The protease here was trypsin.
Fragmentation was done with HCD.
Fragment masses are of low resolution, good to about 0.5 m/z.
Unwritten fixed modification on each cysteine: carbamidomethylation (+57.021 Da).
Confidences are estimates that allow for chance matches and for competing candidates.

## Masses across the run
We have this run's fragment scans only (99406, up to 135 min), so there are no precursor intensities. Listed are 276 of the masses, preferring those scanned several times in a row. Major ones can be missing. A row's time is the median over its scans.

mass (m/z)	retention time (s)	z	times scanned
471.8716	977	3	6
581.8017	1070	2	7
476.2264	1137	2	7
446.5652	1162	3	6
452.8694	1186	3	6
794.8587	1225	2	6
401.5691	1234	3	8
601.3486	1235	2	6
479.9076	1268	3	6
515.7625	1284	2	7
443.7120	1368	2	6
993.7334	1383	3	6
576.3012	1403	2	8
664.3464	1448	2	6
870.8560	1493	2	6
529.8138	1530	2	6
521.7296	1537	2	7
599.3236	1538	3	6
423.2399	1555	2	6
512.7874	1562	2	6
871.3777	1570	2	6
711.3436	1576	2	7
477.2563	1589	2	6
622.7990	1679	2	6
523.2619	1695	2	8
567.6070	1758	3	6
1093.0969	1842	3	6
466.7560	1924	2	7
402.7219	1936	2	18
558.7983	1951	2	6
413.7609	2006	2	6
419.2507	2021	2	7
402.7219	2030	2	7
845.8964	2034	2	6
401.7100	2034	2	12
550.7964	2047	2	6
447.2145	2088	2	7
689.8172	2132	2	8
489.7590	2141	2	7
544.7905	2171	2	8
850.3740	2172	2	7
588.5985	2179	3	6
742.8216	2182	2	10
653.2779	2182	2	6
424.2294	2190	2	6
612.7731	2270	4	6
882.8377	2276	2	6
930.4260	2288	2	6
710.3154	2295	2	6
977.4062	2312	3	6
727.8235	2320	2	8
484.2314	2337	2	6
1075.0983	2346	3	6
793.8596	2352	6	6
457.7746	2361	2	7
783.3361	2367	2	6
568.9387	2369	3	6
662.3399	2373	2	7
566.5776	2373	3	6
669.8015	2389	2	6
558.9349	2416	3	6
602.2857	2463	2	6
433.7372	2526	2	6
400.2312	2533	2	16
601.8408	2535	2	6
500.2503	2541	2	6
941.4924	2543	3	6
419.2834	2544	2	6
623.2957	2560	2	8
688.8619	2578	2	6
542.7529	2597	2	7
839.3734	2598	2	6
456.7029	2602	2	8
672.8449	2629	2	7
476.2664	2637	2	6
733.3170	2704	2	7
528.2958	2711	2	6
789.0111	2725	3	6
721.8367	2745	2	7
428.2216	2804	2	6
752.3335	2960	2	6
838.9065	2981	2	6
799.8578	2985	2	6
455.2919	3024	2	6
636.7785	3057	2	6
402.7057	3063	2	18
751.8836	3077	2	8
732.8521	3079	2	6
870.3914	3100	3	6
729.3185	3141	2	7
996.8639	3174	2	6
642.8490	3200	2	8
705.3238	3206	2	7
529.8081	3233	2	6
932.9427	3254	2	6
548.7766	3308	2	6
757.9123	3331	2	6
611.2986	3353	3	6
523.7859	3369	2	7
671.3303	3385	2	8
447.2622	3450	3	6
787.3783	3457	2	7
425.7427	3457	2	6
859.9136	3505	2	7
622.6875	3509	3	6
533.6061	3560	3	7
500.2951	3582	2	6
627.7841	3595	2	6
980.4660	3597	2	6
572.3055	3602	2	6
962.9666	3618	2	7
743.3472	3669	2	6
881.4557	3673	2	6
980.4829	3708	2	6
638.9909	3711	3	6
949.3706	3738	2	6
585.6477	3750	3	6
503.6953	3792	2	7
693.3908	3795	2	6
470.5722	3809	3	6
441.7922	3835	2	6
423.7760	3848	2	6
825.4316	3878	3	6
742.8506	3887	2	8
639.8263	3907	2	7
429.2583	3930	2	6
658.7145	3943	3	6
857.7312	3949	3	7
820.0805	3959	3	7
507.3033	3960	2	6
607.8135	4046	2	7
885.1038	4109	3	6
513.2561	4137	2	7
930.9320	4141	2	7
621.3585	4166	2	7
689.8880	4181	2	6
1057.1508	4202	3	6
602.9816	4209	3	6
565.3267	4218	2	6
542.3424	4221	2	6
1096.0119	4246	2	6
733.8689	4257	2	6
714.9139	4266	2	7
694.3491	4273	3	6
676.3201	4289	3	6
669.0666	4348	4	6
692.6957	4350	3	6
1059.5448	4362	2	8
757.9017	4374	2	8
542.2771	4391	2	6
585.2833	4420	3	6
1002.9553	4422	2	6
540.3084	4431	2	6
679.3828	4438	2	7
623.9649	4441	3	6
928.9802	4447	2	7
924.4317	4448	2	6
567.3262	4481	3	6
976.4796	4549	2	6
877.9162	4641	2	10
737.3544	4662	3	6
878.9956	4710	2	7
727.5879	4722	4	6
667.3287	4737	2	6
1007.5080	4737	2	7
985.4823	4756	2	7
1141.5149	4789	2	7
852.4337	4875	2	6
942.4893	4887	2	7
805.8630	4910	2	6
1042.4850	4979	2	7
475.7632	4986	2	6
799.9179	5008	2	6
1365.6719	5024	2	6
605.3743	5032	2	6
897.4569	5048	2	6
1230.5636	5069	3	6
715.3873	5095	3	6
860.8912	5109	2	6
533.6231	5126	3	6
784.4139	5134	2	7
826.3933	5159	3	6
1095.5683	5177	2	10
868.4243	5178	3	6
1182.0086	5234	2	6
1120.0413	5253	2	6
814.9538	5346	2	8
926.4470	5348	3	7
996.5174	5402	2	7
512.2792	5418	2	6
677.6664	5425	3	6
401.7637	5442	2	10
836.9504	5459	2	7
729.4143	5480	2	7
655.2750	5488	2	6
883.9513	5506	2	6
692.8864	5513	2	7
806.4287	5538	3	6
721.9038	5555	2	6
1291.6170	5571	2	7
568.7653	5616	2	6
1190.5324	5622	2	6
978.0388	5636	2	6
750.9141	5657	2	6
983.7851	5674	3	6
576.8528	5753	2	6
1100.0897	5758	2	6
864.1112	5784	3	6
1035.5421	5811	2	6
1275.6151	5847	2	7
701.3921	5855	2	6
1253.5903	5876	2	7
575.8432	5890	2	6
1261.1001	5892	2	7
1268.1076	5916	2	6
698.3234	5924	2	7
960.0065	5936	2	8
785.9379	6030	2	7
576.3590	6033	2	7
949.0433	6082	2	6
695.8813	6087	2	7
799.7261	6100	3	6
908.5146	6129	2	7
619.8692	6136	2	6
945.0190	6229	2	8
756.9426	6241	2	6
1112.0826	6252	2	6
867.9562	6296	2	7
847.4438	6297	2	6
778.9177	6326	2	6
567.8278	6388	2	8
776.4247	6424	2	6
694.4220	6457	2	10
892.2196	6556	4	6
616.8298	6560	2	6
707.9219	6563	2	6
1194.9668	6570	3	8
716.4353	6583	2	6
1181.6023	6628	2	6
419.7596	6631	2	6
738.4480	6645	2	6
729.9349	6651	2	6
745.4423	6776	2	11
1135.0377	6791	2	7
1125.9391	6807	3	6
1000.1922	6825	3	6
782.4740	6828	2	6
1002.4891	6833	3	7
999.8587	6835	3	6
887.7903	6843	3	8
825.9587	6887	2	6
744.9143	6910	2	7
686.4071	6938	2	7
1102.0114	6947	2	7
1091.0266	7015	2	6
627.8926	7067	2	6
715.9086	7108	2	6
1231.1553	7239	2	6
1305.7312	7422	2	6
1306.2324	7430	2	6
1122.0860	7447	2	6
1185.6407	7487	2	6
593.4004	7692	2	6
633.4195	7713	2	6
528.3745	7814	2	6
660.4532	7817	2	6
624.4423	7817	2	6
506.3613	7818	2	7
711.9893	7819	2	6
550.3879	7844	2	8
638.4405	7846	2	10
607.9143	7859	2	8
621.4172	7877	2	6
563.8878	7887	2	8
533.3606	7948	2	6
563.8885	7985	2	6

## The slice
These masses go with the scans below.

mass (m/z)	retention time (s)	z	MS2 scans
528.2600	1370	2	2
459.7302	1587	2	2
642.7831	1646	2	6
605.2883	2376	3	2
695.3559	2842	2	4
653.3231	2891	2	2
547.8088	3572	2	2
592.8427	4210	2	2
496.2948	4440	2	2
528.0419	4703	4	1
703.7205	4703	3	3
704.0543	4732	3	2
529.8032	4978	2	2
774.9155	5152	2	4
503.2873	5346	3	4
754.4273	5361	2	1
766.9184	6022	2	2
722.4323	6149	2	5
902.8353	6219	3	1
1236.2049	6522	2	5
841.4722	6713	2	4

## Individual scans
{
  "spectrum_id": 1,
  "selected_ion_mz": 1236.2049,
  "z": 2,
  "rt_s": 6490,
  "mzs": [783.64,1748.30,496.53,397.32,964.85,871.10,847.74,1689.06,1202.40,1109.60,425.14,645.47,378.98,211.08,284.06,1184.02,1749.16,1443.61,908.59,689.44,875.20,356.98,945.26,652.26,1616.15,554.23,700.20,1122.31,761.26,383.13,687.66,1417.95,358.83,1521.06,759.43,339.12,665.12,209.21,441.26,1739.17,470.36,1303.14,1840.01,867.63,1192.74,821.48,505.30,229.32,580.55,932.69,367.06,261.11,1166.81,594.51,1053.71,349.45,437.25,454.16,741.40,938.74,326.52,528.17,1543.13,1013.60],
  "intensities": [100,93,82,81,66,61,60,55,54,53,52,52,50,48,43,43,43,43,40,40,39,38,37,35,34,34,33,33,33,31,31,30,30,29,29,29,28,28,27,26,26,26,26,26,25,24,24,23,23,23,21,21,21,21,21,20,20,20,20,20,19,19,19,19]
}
Assigned peaks:
* 783.64 = y7
* 1748.30 = y17
* 496.53 = b5
* 397.32 = b4
* 1689.06 = b17
* 1109.60 = y10
* 1749.16 = y17 isotope
* 209.21 = b2-H2O
* 821.48 = b8
* 1166.81 = y11
Rank 1: IIAVVVEPIQGEGGVNIPPPGFLR - 0.90

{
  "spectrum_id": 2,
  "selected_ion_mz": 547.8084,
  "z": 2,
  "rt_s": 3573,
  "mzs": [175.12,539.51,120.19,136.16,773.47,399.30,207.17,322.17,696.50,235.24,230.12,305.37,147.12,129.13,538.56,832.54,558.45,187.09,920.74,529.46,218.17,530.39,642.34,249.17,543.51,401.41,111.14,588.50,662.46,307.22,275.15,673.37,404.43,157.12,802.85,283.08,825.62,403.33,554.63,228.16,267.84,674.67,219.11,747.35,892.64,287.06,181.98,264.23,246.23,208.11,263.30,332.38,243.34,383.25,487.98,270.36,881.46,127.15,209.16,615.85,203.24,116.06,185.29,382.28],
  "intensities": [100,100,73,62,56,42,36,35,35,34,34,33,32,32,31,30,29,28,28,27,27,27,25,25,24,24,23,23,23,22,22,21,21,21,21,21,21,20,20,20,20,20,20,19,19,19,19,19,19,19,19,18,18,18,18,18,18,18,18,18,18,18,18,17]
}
Assigned peaks:
* 175.12 = y1
* 120.19 = immonium F
* 773.47 = b6
* 399.30 = b3
* 322.17 = y2
* 696.50 = y5
* 129.13 = a1
* 538.56 = p-H2O²⁺
* 157.12 = y1-H2O
* 403.33 = y3-H2O
* 270.36 = b2
* 382.28 = b3-NH3
Rank 1: RLEQFVFR - 0.98

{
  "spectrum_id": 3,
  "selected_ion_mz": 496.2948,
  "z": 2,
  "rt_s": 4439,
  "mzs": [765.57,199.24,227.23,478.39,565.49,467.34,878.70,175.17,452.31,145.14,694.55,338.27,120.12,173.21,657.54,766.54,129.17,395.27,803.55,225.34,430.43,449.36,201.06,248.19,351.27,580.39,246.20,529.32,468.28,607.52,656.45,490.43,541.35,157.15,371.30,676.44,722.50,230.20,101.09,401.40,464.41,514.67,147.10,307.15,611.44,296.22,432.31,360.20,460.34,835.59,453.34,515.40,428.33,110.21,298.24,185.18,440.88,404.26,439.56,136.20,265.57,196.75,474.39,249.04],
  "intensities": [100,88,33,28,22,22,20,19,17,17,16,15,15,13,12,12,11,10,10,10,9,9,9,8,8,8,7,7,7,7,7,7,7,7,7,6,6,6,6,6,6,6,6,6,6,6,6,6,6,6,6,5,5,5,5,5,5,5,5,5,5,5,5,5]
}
Assigned peaks:
* 765.57 = y7
* 199.24 = a2
* 227.23 = b2
* 565.49 = y5
* 878.70 = y8
* 452.31 = y4
* 694.55 = y6
* 120.12 = immonium F
* 766.54 = y7 isotope
* 129.17 = y1-H2O
* 395.27 = y3
* 248.19 = y2
* 676.44 = y6-H2O
* 230.20 = y2-H2O
* 147.10 = y1
* 453.34 = y4 isotope
* 298.24 = b3
Rank 1: LLAELGFTK - 0.99

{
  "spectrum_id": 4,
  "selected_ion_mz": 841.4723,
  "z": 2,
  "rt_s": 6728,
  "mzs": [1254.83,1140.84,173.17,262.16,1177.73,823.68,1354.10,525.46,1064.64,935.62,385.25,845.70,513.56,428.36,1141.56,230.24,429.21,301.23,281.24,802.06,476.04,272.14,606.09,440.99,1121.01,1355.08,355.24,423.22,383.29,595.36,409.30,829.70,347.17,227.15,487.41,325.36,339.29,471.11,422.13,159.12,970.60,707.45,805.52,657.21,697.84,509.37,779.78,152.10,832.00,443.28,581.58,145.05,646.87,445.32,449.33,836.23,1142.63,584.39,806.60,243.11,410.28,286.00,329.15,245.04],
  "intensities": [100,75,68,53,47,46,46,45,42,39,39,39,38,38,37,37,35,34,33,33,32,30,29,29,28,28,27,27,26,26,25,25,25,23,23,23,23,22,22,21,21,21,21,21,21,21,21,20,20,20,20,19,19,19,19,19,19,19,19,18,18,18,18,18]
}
Assigned peaks:
* 1254.83 = y11
* 1140.84 = y10
* 173.17 = b2
* 262.16 = y2
* 1354.10 = y12
* 525.46 = b6-NH3
* 845.70 = y7
* 428.36 = b5
* 230.24 = b3
* 1355.08 = y12 isotope
* 487.41 = y4-NH3
* 145.05 = a2
* 329.15 = b4
Rank 1: TAGVVNPVVLLDEIDK - 0.90

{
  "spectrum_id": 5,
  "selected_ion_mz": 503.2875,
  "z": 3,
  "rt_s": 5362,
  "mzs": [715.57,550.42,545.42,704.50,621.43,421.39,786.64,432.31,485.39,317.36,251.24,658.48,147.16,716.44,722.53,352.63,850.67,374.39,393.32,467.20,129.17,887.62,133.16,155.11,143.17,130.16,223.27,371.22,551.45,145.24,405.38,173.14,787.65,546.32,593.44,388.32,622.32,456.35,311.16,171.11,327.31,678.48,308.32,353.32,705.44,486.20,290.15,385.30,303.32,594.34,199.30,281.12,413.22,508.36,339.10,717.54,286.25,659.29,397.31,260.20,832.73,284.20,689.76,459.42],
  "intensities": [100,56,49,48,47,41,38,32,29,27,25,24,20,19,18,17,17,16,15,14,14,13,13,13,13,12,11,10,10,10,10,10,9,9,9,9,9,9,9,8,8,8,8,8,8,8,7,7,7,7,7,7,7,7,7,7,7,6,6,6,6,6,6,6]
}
Assigned peaks:
* 715.57 = y7
* 550.42 = b5
* 545.42 = y5
* 704.50 = b7-H2O
* 621.43 = b6
* 421.39 = b4
* 786.64 = y8
* 432.31 = y4
* 317.36 = y3
* 251.24 = b2
* 658.48 = y6
* 147.16 = y1
* 716.44 = y7 isotope
* 722.53 = b7
* 850.67 = b9
* 393.32 = a4
* 129.17 = y1-H2O
* 887.62 = y9
* 223.27 = a2
* 551.45 = b5 isotope
* 787.65 = y8 isotope
* 546.32 = y5 isotope
* 593.44 = a6
* 388.32 = b8-H2O²⁺
* 622.32 = b6 isotope
* 308.32 = b3
* 705.44 = b7-H2O isotope
* 659.29 = y6 isotope
* 397.31 = b8²⁺
* 260.20 = y2
Rank 1: HLGIEATAGLLDGLK - 0.99

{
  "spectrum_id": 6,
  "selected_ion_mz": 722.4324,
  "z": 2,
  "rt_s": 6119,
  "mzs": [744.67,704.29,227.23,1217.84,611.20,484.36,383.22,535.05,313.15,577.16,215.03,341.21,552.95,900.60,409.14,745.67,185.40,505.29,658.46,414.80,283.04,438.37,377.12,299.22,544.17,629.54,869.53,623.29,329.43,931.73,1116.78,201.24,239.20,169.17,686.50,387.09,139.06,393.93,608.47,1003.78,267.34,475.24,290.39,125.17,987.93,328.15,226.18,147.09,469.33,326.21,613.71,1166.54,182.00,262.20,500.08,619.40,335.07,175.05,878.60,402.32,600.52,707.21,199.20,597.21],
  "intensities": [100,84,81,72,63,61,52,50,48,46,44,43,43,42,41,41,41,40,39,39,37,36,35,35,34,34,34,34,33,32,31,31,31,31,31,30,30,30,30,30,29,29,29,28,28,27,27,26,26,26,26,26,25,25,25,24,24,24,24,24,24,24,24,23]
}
Assigned peaks:
* 744.67 = y6
* 227.23 = b2
* 1217.84 = y11
* 900.60 = y8
* 745.67 = y6 isotope
* 544.17 = b5
* 629.54 = y5-H2O
* 1116.78 = y10
* 987.93 = y9
* 328.15 = b3
* 175.05 = y1
* 600.52 = y11-H2O²⁺
* 199.20 = a2
Rank 1: LLTESGVPFVLLR - 0.99

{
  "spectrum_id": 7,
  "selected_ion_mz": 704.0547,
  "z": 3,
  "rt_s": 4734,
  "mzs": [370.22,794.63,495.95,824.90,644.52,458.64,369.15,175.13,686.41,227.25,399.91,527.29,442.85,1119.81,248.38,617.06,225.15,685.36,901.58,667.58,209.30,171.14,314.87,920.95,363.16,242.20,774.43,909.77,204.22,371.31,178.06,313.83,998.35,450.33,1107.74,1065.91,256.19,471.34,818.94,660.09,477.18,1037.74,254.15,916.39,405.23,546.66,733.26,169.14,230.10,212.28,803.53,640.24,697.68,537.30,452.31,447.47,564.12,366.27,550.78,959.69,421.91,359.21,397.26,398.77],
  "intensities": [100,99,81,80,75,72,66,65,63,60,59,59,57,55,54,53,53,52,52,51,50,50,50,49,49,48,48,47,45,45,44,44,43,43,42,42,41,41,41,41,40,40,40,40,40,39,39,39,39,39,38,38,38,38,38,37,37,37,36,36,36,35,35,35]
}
Assigned peaks: -
Rank 1: unassigned

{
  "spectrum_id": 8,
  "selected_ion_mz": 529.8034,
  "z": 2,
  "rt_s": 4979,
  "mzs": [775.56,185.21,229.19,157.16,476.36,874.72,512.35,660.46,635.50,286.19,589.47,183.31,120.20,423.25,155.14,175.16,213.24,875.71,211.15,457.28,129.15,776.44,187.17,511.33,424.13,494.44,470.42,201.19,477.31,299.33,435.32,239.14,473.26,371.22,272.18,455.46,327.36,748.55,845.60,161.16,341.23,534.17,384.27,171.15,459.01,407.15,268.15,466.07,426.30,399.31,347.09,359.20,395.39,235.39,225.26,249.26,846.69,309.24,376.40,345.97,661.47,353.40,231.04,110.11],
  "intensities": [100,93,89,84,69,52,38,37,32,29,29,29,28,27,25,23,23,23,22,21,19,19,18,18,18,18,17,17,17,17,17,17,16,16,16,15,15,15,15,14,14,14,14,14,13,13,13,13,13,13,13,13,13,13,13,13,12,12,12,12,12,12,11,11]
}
Assigned peaks:
* 775.56 = y7
* 185.21 = b2
* 157.16 = a2 or y1-H2O
* 476.36 = y4
* 874.72 = y8
* 660.46 = y6
* 589.47 = y5
* 120.20 = immonium F
* 175.16 = y1
* 875.71 = y8 isotope
* 776.44 = y7 isotope
* 494.44 = y9²⁺
* 470.42 = b5
* 477.31 = y4 isotope
* 371.22 = a4
* 272.18 = y2
* 399.31 = b4
* 661.47 = y6 isotope
Rank 1: ALVDALGFPR - 0.99

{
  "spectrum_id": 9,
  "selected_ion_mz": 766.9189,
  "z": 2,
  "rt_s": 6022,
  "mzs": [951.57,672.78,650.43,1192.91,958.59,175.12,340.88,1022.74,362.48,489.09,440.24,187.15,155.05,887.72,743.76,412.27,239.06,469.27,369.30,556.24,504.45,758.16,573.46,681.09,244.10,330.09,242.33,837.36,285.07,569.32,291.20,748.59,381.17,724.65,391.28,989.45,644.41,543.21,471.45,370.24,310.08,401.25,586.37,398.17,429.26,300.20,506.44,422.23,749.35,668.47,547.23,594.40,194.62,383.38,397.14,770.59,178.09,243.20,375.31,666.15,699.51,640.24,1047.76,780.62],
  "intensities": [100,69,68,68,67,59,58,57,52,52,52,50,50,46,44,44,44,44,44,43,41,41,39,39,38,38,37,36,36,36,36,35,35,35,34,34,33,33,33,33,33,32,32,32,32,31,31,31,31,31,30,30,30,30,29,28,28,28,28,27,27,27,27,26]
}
Assigned peaks:
* 951.57 = y9
* 650.43 = y6
* 1192.91 = y12
* 175.12 = y1
* 1022.74 = y10
* 758.16 = p-H2O²⁺
* 242.33 = b3
* 398.17 = b5
* 506.44 = y4
* 770.59 = b9
Rank 1: AGLVGLAGMIGSAM(+15.99)LR - 0.98

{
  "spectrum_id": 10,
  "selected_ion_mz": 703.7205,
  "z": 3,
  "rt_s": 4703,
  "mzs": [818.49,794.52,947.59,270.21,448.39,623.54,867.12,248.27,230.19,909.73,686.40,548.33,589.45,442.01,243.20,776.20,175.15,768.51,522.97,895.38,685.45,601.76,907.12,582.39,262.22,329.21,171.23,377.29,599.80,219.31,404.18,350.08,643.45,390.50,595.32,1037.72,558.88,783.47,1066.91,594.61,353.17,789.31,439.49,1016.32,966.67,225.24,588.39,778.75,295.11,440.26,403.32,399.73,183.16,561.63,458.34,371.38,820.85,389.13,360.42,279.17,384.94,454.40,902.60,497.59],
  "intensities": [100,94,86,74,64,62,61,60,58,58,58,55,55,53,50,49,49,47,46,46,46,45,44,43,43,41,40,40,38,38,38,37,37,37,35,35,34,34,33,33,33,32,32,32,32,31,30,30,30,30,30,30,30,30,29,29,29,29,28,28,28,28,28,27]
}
Assigned peaks:
* 794.52 = y7
* 270.21 = b2
* 623.54 = y5
* 867.12 = b17²⁺
* 248.27 = y2
* 909.73 = b9
* 377.29 = y3
* 966.67 = b10
* 458.34 = y4-H2O or b14³⁺
* 360.42 = y3-NH3 or y6-H2O²⁺
* 454.40 = y8²⁺
Rank 1: LRPGSVLGEGVHIGNFVETK - 0.99

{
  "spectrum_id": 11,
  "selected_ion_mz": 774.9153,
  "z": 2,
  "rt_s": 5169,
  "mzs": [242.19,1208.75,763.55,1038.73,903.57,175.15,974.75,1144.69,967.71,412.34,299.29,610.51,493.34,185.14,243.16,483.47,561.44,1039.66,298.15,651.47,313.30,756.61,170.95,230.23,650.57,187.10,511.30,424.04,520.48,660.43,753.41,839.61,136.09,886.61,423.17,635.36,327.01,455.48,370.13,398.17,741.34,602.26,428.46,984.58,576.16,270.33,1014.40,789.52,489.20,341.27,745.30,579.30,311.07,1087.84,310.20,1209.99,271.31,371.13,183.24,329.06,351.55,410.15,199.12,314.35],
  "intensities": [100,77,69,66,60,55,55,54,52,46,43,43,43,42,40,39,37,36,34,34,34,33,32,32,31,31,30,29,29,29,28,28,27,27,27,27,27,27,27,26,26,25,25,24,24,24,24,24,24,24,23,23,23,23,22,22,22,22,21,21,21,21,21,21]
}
Against scan 9, the neutral mass is about 15.99 Da heavier. The peaks in common include that scan's b3, b5, y1 and y6. Moved by the same mass: scan 9's y9 to 967.71, y10 to 1038.73, y12 to 1208.75.
Assigned peaks:
* 242.19 = b3
* 1208.75 = y12
* 763.55 = y7
* 1038.73 = y10
* 175.15 = y1
* 967.71 = y9
* 493.34 = b6-H2O
* 483.47 = a6
* 1039.66 = y10 isotope
* 650.57 = y6
* 511.30 = b6
* 398.17 = b5
* 270.33 = y2-H2O
* 341.27 = b4
Rank 1: AGLVGLAGM(+15.99)IGSAM(+15.99)LR - 0.99

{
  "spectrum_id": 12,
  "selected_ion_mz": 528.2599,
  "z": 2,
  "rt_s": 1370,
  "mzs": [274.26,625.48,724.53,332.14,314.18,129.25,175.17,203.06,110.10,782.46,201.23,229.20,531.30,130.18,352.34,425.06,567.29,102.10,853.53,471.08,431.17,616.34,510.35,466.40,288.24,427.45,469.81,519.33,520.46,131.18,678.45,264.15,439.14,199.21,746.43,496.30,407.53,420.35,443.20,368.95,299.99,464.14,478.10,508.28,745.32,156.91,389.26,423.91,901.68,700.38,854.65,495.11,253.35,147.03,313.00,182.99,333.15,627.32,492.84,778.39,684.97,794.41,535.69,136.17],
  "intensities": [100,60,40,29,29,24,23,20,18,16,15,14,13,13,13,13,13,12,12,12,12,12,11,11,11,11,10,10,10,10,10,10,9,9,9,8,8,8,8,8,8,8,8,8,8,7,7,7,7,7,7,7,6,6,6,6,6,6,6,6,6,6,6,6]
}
Assigned peaks:
* 274.26 = y2
* 625.48 = y5
* 724.53 = y6
* 332.14 = b3
* 314.18 = b3-H2O
* 175.17 = y1 or a2
* 203.06 = b2
* 110.10 = immonium H
* 782.46 = b7
* 853.53 = y7
* 471.08 = y8²⁺
* 431.17 = b4
* 427.45 = y7²⁺
* 519.33 = p-H2O²⁺
* 508.28 = y4-H2O
* 389.26 = y3
* 854.65 = y7 isotope
Rank 1: DSEVVHDVR - 0.99

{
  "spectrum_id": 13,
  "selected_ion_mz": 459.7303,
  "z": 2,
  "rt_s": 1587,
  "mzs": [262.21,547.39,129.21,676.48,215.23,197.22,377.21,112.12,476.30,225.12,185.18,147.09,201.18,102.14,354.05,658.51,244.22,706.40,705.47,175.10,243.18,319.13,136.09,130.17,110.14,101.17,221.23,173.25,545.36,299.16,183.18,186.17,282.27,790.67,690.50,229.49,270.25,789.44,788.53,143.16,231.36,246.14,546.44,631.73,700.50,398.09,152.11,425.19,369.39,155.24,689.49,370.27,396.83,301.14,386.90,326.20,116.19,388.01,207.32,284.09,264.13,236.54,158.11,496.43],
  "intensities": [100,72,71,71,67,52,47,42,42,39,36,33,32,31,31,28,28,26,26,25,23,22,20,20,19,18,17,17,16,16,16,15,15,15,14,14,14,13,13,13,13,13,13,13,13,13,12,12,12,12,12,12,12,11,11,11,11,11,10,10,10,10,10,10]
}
Assigned peaks:
* 262.21 = y2
* 547.39 = y5
* 676.48 = y6
* 215.23 = a2
* 377.21 = y3
* 476.30 = y4
* 225.12 = b2-H2O
* 102.14 = a1
* 244.22 = y2-H2O
* 175.10 = y1
* 243.18 = b2
* 789.44 = y7
* 425.19 = b4-H2O
* 158.11 = y1-NH3
Rank 1: ELEAVDSR - 0.99

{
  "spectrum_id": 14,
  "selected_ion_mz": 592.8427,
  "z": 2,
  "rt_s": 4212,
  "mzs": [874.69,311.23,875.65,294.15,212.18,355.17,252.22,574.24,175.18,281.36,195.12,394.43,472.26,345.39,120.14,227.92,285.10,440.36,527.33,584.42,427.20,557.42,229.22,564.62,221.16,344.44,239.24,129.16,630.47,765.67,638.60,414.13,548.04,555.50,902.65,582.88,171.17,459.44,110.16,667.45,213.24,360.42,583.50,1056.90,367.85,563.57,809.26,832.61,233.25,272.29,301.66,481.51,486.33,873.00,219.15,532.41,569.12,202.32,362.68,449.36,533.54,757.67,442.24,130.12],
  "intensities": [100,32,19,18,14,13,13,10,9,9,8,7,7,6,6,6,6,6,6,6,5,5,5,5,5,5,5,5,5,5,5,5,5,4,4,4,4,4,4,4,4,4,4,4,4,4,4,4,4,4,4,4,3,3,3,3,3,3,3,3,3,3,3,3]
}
Assigned peaks:
* 874.69 = y8
* 311.23 = b3
* 875.65 = y8 isotope
* 294.15 = b3-NH3
* 212.18 = b2
* 175.18 = y1
* 195.12 = b2-NH3
* 120.14 = immonium F
* 630.47 = y6
* 555.50 = b5
Rank 1: NPVPFVVGVTR - 0.85

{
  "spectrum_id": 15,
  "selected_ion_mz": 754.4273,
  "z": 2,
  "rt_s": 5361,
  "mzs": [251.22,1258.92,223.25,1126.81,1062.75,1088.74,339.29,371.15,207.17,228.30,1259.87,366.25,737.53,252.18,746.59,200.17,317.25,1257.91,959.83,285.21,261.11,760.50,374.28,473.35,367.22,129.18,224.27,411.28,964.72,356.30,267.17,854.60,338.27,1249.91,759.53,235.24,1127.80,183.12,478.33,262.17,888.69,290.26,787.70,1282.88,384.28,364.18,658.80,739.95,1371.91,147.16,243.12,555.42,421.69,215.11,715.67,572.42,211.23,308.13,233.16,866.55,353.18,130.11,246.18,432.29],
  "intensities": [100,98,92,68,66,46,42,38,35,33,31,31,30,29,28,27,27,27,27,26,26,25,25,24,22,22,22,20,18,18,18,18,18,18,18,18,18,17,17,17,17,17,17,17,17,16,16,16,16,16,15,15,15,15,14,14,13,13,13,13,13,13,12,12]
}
Same neutral mass as scan 5, at another charge and at about the same time. Recurring here: scan 5's b2, b3, y1, y3, y4 and y7.
Assigned peaks:
* 251.22 = b2
* 223.25 = a2
* 317.25 = y3
* 1257.91 = y13
* 129.18 = y1-H2O
* 290.26 = b3-H2O
* 147.16 = y1
* 715.67 = y7
* 308.13 = b3
* 233.16 = b2-H2O
* 432.29 = y4
Rank 1: HLGIEATAGLLDGLK - 0.99

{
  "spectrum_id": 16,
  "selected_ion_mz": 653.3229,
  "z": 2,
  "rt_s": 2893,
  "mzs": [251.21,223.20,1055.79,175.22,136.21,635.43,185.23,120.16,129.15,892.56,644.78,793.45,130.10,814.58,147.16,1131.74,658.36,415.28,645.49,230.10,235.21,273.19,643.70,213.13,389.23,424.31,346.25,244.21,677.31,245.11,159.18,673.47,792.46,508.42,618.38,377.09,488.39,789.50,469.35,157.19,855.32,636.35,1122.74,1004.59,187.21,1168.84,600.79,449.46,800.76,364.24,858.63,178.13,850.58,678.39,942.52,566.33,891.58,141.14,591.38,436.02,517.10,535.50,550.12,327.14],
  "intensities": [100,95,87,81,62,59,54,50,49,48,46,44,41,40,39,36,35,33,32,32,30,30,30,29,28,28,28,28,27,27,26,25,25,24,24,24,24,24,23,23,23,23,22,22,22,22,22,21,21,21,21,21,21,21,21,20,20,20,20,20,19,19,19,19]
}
Assigned peaks:
* 175.22 = y1
* 129.15 = a1
* 644.78 = p-H2O²⁺
* 1131.74 = b10
* 658.36 = b6
* 789.50 = b7
* 157.19 = y1-H2O
* 850.58 = y7
* 566.33 = b10²⁺ or y10-H2O²⁺
* 517.10 = y4
Rank 1: RAEVAMMLNDR - 0.90

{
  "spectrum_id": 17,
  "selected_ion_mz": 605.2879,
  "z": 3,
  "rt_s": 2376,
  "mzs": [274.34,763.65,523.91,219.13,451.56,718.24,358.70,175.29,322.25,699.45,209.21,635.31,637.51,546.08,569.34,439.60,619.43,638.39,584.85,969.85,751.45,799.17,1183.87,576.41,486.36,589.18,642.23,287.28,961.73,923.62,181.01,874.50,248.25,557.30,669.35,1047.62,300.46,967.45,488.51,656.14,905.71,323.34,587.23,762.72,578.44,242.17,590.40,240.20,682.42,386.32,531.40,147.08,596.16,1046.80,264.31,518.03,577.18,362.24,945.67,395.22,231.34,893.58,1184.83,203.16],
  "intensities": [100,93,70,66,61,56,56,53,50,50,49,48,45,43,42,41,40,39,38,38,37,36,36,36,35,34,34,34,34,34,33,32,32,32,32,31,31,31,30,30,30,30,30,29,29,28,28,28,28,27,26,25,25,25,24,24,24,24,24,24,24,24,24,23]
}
Assigned peaks:
* 274.34 = y2
* 763.65 = y7
* 451.56 = b4
* 175.29 = y1
* 322.25 = b3
* 209.21 = b2
* 635.31 = y5
* 637.51 = b6
* 751.45 = b7
* 923.62 = b9
* 488.51 = y4
* 682.42 = y13²⁺
Rank 1: AHLESVNN(+0.98)GQGAM(+15.99)VDVR - 0.90

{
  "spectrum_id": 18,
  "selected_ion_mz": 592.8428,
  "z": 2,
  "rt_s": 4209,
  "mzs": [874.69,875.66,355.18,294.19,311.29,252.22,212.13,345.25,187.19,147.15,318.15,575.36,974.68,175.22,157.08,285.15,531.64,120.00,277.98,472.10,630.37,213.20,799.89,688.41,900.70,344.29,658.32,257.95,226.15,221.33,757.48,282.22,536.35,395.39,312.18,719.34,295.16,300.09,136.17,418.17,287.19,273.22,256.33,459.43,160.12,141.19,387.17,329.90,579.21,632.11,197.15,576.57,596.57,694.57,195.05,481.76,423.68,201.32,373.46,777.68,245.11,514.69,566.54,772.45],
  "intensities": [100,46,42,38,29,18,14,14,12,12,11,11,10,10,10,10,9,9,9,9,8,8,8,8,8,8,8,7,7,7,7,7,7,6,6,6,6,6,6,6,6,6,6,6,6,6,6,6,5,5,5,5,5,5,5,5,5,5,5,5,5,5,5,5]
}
The same precursor as scan 14 and at about the same time. Shared peaks include that scan's b2, b3, y1, y6 and y8.
Assigned peaks:
* 874.69 = y8
* 875.66 = y8 isotope
* 294.19 = b3-NH3
* 311.29 = b3
* 212.13 = b2
* 175.22 = y1
* 157.08 = y1-H2O
* 531.64 = y5
* 120.00 = immonium F
* 630.37 = y6
* 195.05 = b2-NH3
* 777.68 = y7
Rank 1: NPVPFVVGVTR - 0.99

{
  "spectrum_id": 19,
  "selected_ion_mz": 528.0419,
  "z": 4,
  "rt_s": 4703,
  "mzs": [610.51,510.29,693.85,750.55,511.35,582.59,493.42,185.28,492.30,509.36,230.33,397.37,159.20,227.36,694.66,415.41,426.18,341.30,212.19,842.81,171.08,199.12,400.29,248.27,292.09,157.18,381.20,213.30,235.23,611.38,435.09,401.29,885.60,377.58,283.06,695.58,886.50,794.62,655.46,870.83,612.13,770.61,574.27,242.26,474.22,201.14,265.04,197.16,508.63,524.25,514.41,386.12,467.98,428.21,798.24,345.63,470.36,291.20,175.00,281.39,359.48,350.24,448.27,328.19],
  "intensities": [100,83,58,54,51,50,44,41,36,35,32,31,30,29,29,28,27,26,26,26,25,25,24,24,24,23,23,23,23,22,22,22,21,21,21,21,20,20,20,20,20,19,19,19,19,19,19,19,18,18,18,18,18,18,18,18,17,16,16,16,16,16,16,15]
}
Assigned peaks:
* 610.51 = b6
* 693.85 = y13²⁺
* 750.55 = y14²⁺
* 493.42 = b5-H2O
* 248.27 = y2
* 611.38 = b6 isotope
* 794.62 = y7
* 242.26 = a2
Rank 1: LRPGSVLGEGVHIGNFVETK - 0.90

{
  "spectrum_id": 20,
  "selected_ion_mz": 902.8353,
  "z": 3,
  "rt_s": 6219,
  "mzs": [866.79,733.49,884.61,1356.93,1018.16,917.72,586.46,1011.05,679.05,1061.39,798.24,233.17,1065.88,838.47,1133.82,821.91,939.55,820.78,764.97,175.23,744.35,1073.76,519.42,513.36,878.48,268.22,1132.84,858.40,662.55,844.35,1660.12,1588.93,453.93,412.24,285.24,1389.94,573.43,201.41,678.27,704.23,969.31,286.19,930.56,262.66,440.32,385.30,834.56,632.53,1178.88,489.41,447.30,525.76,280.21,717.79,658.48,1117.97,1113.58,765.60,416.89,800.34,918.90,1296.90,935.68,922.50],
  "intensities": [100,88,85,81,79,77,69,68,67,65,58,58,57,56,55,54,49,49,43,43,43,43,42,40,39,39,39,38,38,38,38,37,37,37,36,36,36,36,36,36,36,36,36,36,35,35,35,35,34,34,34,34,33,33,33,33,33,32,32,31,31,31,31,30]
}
Assigned peaks:
* 733.49 = y6
* 1356.93 = y13
* 917.72 = y8
* 586.46 = y5
* 679.05 = y13²⁺ or y19³⁺
* 1061.39 = y20²⁺
* 838.47 = b17²⁺
* 201.41 = b2
* 969.31 = y18²⁺
* 930.56 = b19²⁺
* 385.30 = b4
* 834.56 = y16²⁺
* 489.41 = y4
* 1117.97 = y21²⁺
* 918.90 = y8 isotope
* 1296.90 = y25²⁺
Rank 1: LSPSSLSPLRPDVPDGGIAIFPLQTK at M+1 - 0.99

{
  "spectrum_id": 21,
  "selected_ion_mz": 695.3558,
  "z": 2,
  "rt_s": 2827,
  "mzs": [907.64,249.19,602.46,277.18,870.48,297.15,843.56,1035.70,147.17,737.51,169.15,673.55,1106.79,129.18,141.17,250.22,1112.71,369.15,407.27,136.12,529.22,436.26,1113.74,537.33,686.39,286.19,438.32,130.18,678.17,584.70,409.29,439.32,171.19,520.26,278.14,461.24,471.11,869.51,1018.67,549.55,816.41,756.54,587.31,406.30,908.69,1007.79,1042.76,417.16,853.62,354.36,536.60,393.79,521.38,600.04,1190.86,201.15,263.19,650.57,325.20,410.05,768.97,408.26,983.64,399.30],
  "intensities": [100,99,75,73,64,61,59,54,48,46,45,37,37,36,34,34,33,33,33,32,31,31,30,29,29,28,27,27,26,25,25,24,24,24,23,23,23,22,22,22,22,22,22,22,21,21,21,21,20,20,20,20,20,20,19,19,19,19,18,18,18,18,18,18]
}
Assigned peaks:
* 907.64 = y8
* 602.46 = y11²⁺
* 1035.70 = y9
* 147.17 = y1
* 737.51 = y6
* 169.15 = b2-H2O
* 1106.79 = y10
* 129.18 = y1-H2O
* 537.33 = y4
* 686.39 = p-H2O²⁺
* 520.26 = y4-NH3
* 1018.67 = y9-NH3
* 908.69 = y8 isotope
* 853.62 = b9
* 650.57 = y5
* 983.64 = b10-NH3
Rank 1: VSPAQGISLM(+15.99)QDK - 0.99

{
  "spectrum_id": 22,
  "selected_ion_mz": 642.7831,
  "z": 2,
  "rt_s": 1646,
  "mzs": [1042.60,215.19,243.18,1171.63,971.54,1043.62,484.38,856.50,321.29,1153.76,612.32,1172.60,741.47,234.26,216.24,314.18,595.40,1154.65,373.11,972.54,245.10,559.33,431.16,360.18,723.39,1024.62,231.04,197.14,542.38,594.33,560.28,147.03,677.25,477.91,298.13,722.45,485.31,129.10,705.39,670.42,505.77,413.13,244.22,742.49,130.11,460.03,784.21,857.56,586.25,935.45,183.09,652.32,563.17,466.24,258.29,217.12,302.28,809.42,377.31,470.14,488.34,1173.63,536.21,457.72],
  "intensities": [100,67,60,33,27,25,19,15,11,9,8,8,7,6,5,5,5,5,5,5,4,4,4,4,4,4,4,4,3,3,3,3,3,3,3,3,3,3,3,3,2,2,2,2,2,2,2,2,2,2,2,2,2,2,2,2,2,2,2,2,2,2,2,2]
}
Assigned peaks:
* 1042.60 = y9
* 215.19 = a2
* 243.18 = b2
* 1171.63 = y10
* 971.54 = y8
* 1043.62 = y9 isotope
* 484.38 = y4
* 856.50 = y7
* 321.29 = y3
* 612.32 = y5
* 1172.60 = y10 isotope
* 741.47 = y6
* 234.26 = y2
* 314.18 = b3
* 595.40 = y5-NH3
* 972.54 = y8 isotope
* 723.39 = y6-H2O
* 1024.62 = y9-H2O
* 594.33 = y5-H2O
* 485.31 = y4 isotope
* 742.49 = y6 isotope
* 857.56 = y7 isotope
Rank 1: IEADDEQYSSK - 0.99

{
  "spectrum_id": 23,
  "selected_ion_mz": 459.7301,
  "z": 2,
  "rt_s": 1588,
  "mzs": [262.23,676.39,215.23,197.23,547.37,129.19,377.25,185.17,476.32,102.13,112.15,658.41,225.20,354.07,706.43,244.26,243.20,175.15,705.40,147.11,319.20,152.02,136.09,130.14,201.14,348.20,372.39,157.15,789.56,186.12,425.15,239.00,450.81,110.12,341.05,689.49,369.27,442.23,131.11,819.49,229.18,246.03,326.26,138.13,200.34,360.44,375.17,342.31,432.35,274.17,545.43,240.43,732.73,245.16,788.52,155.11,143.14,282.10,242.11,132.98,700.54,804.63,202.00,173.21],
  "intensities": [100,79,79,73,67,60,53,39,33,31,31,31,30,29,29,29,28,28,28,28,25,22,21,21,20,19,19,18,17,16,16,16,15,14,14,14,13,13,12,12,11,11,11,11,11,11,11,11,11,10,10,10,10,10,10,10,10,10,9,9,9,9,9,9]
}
The same precursor as scan 13 and at about the same time. Recurring here: that scan's b2, y1, y2, y3, y4, y5, y6 and y7.
Assigned peaks:
* 262.23 = y2
* 676.39 = y6
* 215.23 = a2
* 547.37 = y5
* 377.25 = y3
* 476.32 = y4
* 102.13 = a1
* 225.20 = b2-H2O
* 243.20 = b2
* 175.15 = y1
* 157.15 = y1-H2O
* 789.56 = y7
* 450.81 = p-H2O²⁺
* 274.17 = y5²⁺
Rank 1: ELEAVDSR - 0.99

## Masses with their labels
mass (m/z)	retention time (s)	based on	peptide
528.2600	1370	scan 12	DSEVVHDVR
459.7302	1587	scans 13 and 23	ELEAVDSR
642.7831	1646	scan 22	IEADDEQYSSK
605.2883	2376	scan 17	AHLESVNN(+0.98)GQGAM(+15.99)VDVR
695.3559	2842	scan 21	VSPAQGISLM(+15.99)QDK
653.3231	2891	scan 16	RAEVAMMLNDR
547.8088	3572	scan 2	RLEQFVFR
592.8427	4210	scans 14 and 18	NPVPFVVGVTR
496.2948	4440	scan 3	LLAELGFTK
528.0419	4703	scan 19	LRPGSVLGEGVHIGNFVETK
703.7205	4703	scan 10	LRPGSVLGEGVHIGNFVETK
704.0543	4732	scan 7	unlabelled
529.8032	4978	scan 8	ALVDALGFPR
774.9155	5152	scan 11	AGLVGLAGM(+15.99)IGSAM(+15.99)LR
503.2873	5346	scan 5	HLGIEATAGLLDGLK
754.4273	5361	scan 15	HLGIEATAGLLDGLK
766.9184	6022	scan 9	AGLVGLAGMIGSAM(+15.99)LR
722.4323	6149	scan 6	LLTESGVPFVLLR
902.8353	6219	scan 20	LSPSSLSPLRPDVPDGGIAIFPLQTK at M+1
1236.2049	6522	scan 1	IIAVVVEPIQGEGGVNIPPPGFLR
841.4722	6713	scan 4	TAGVVNPVVLLDEIDK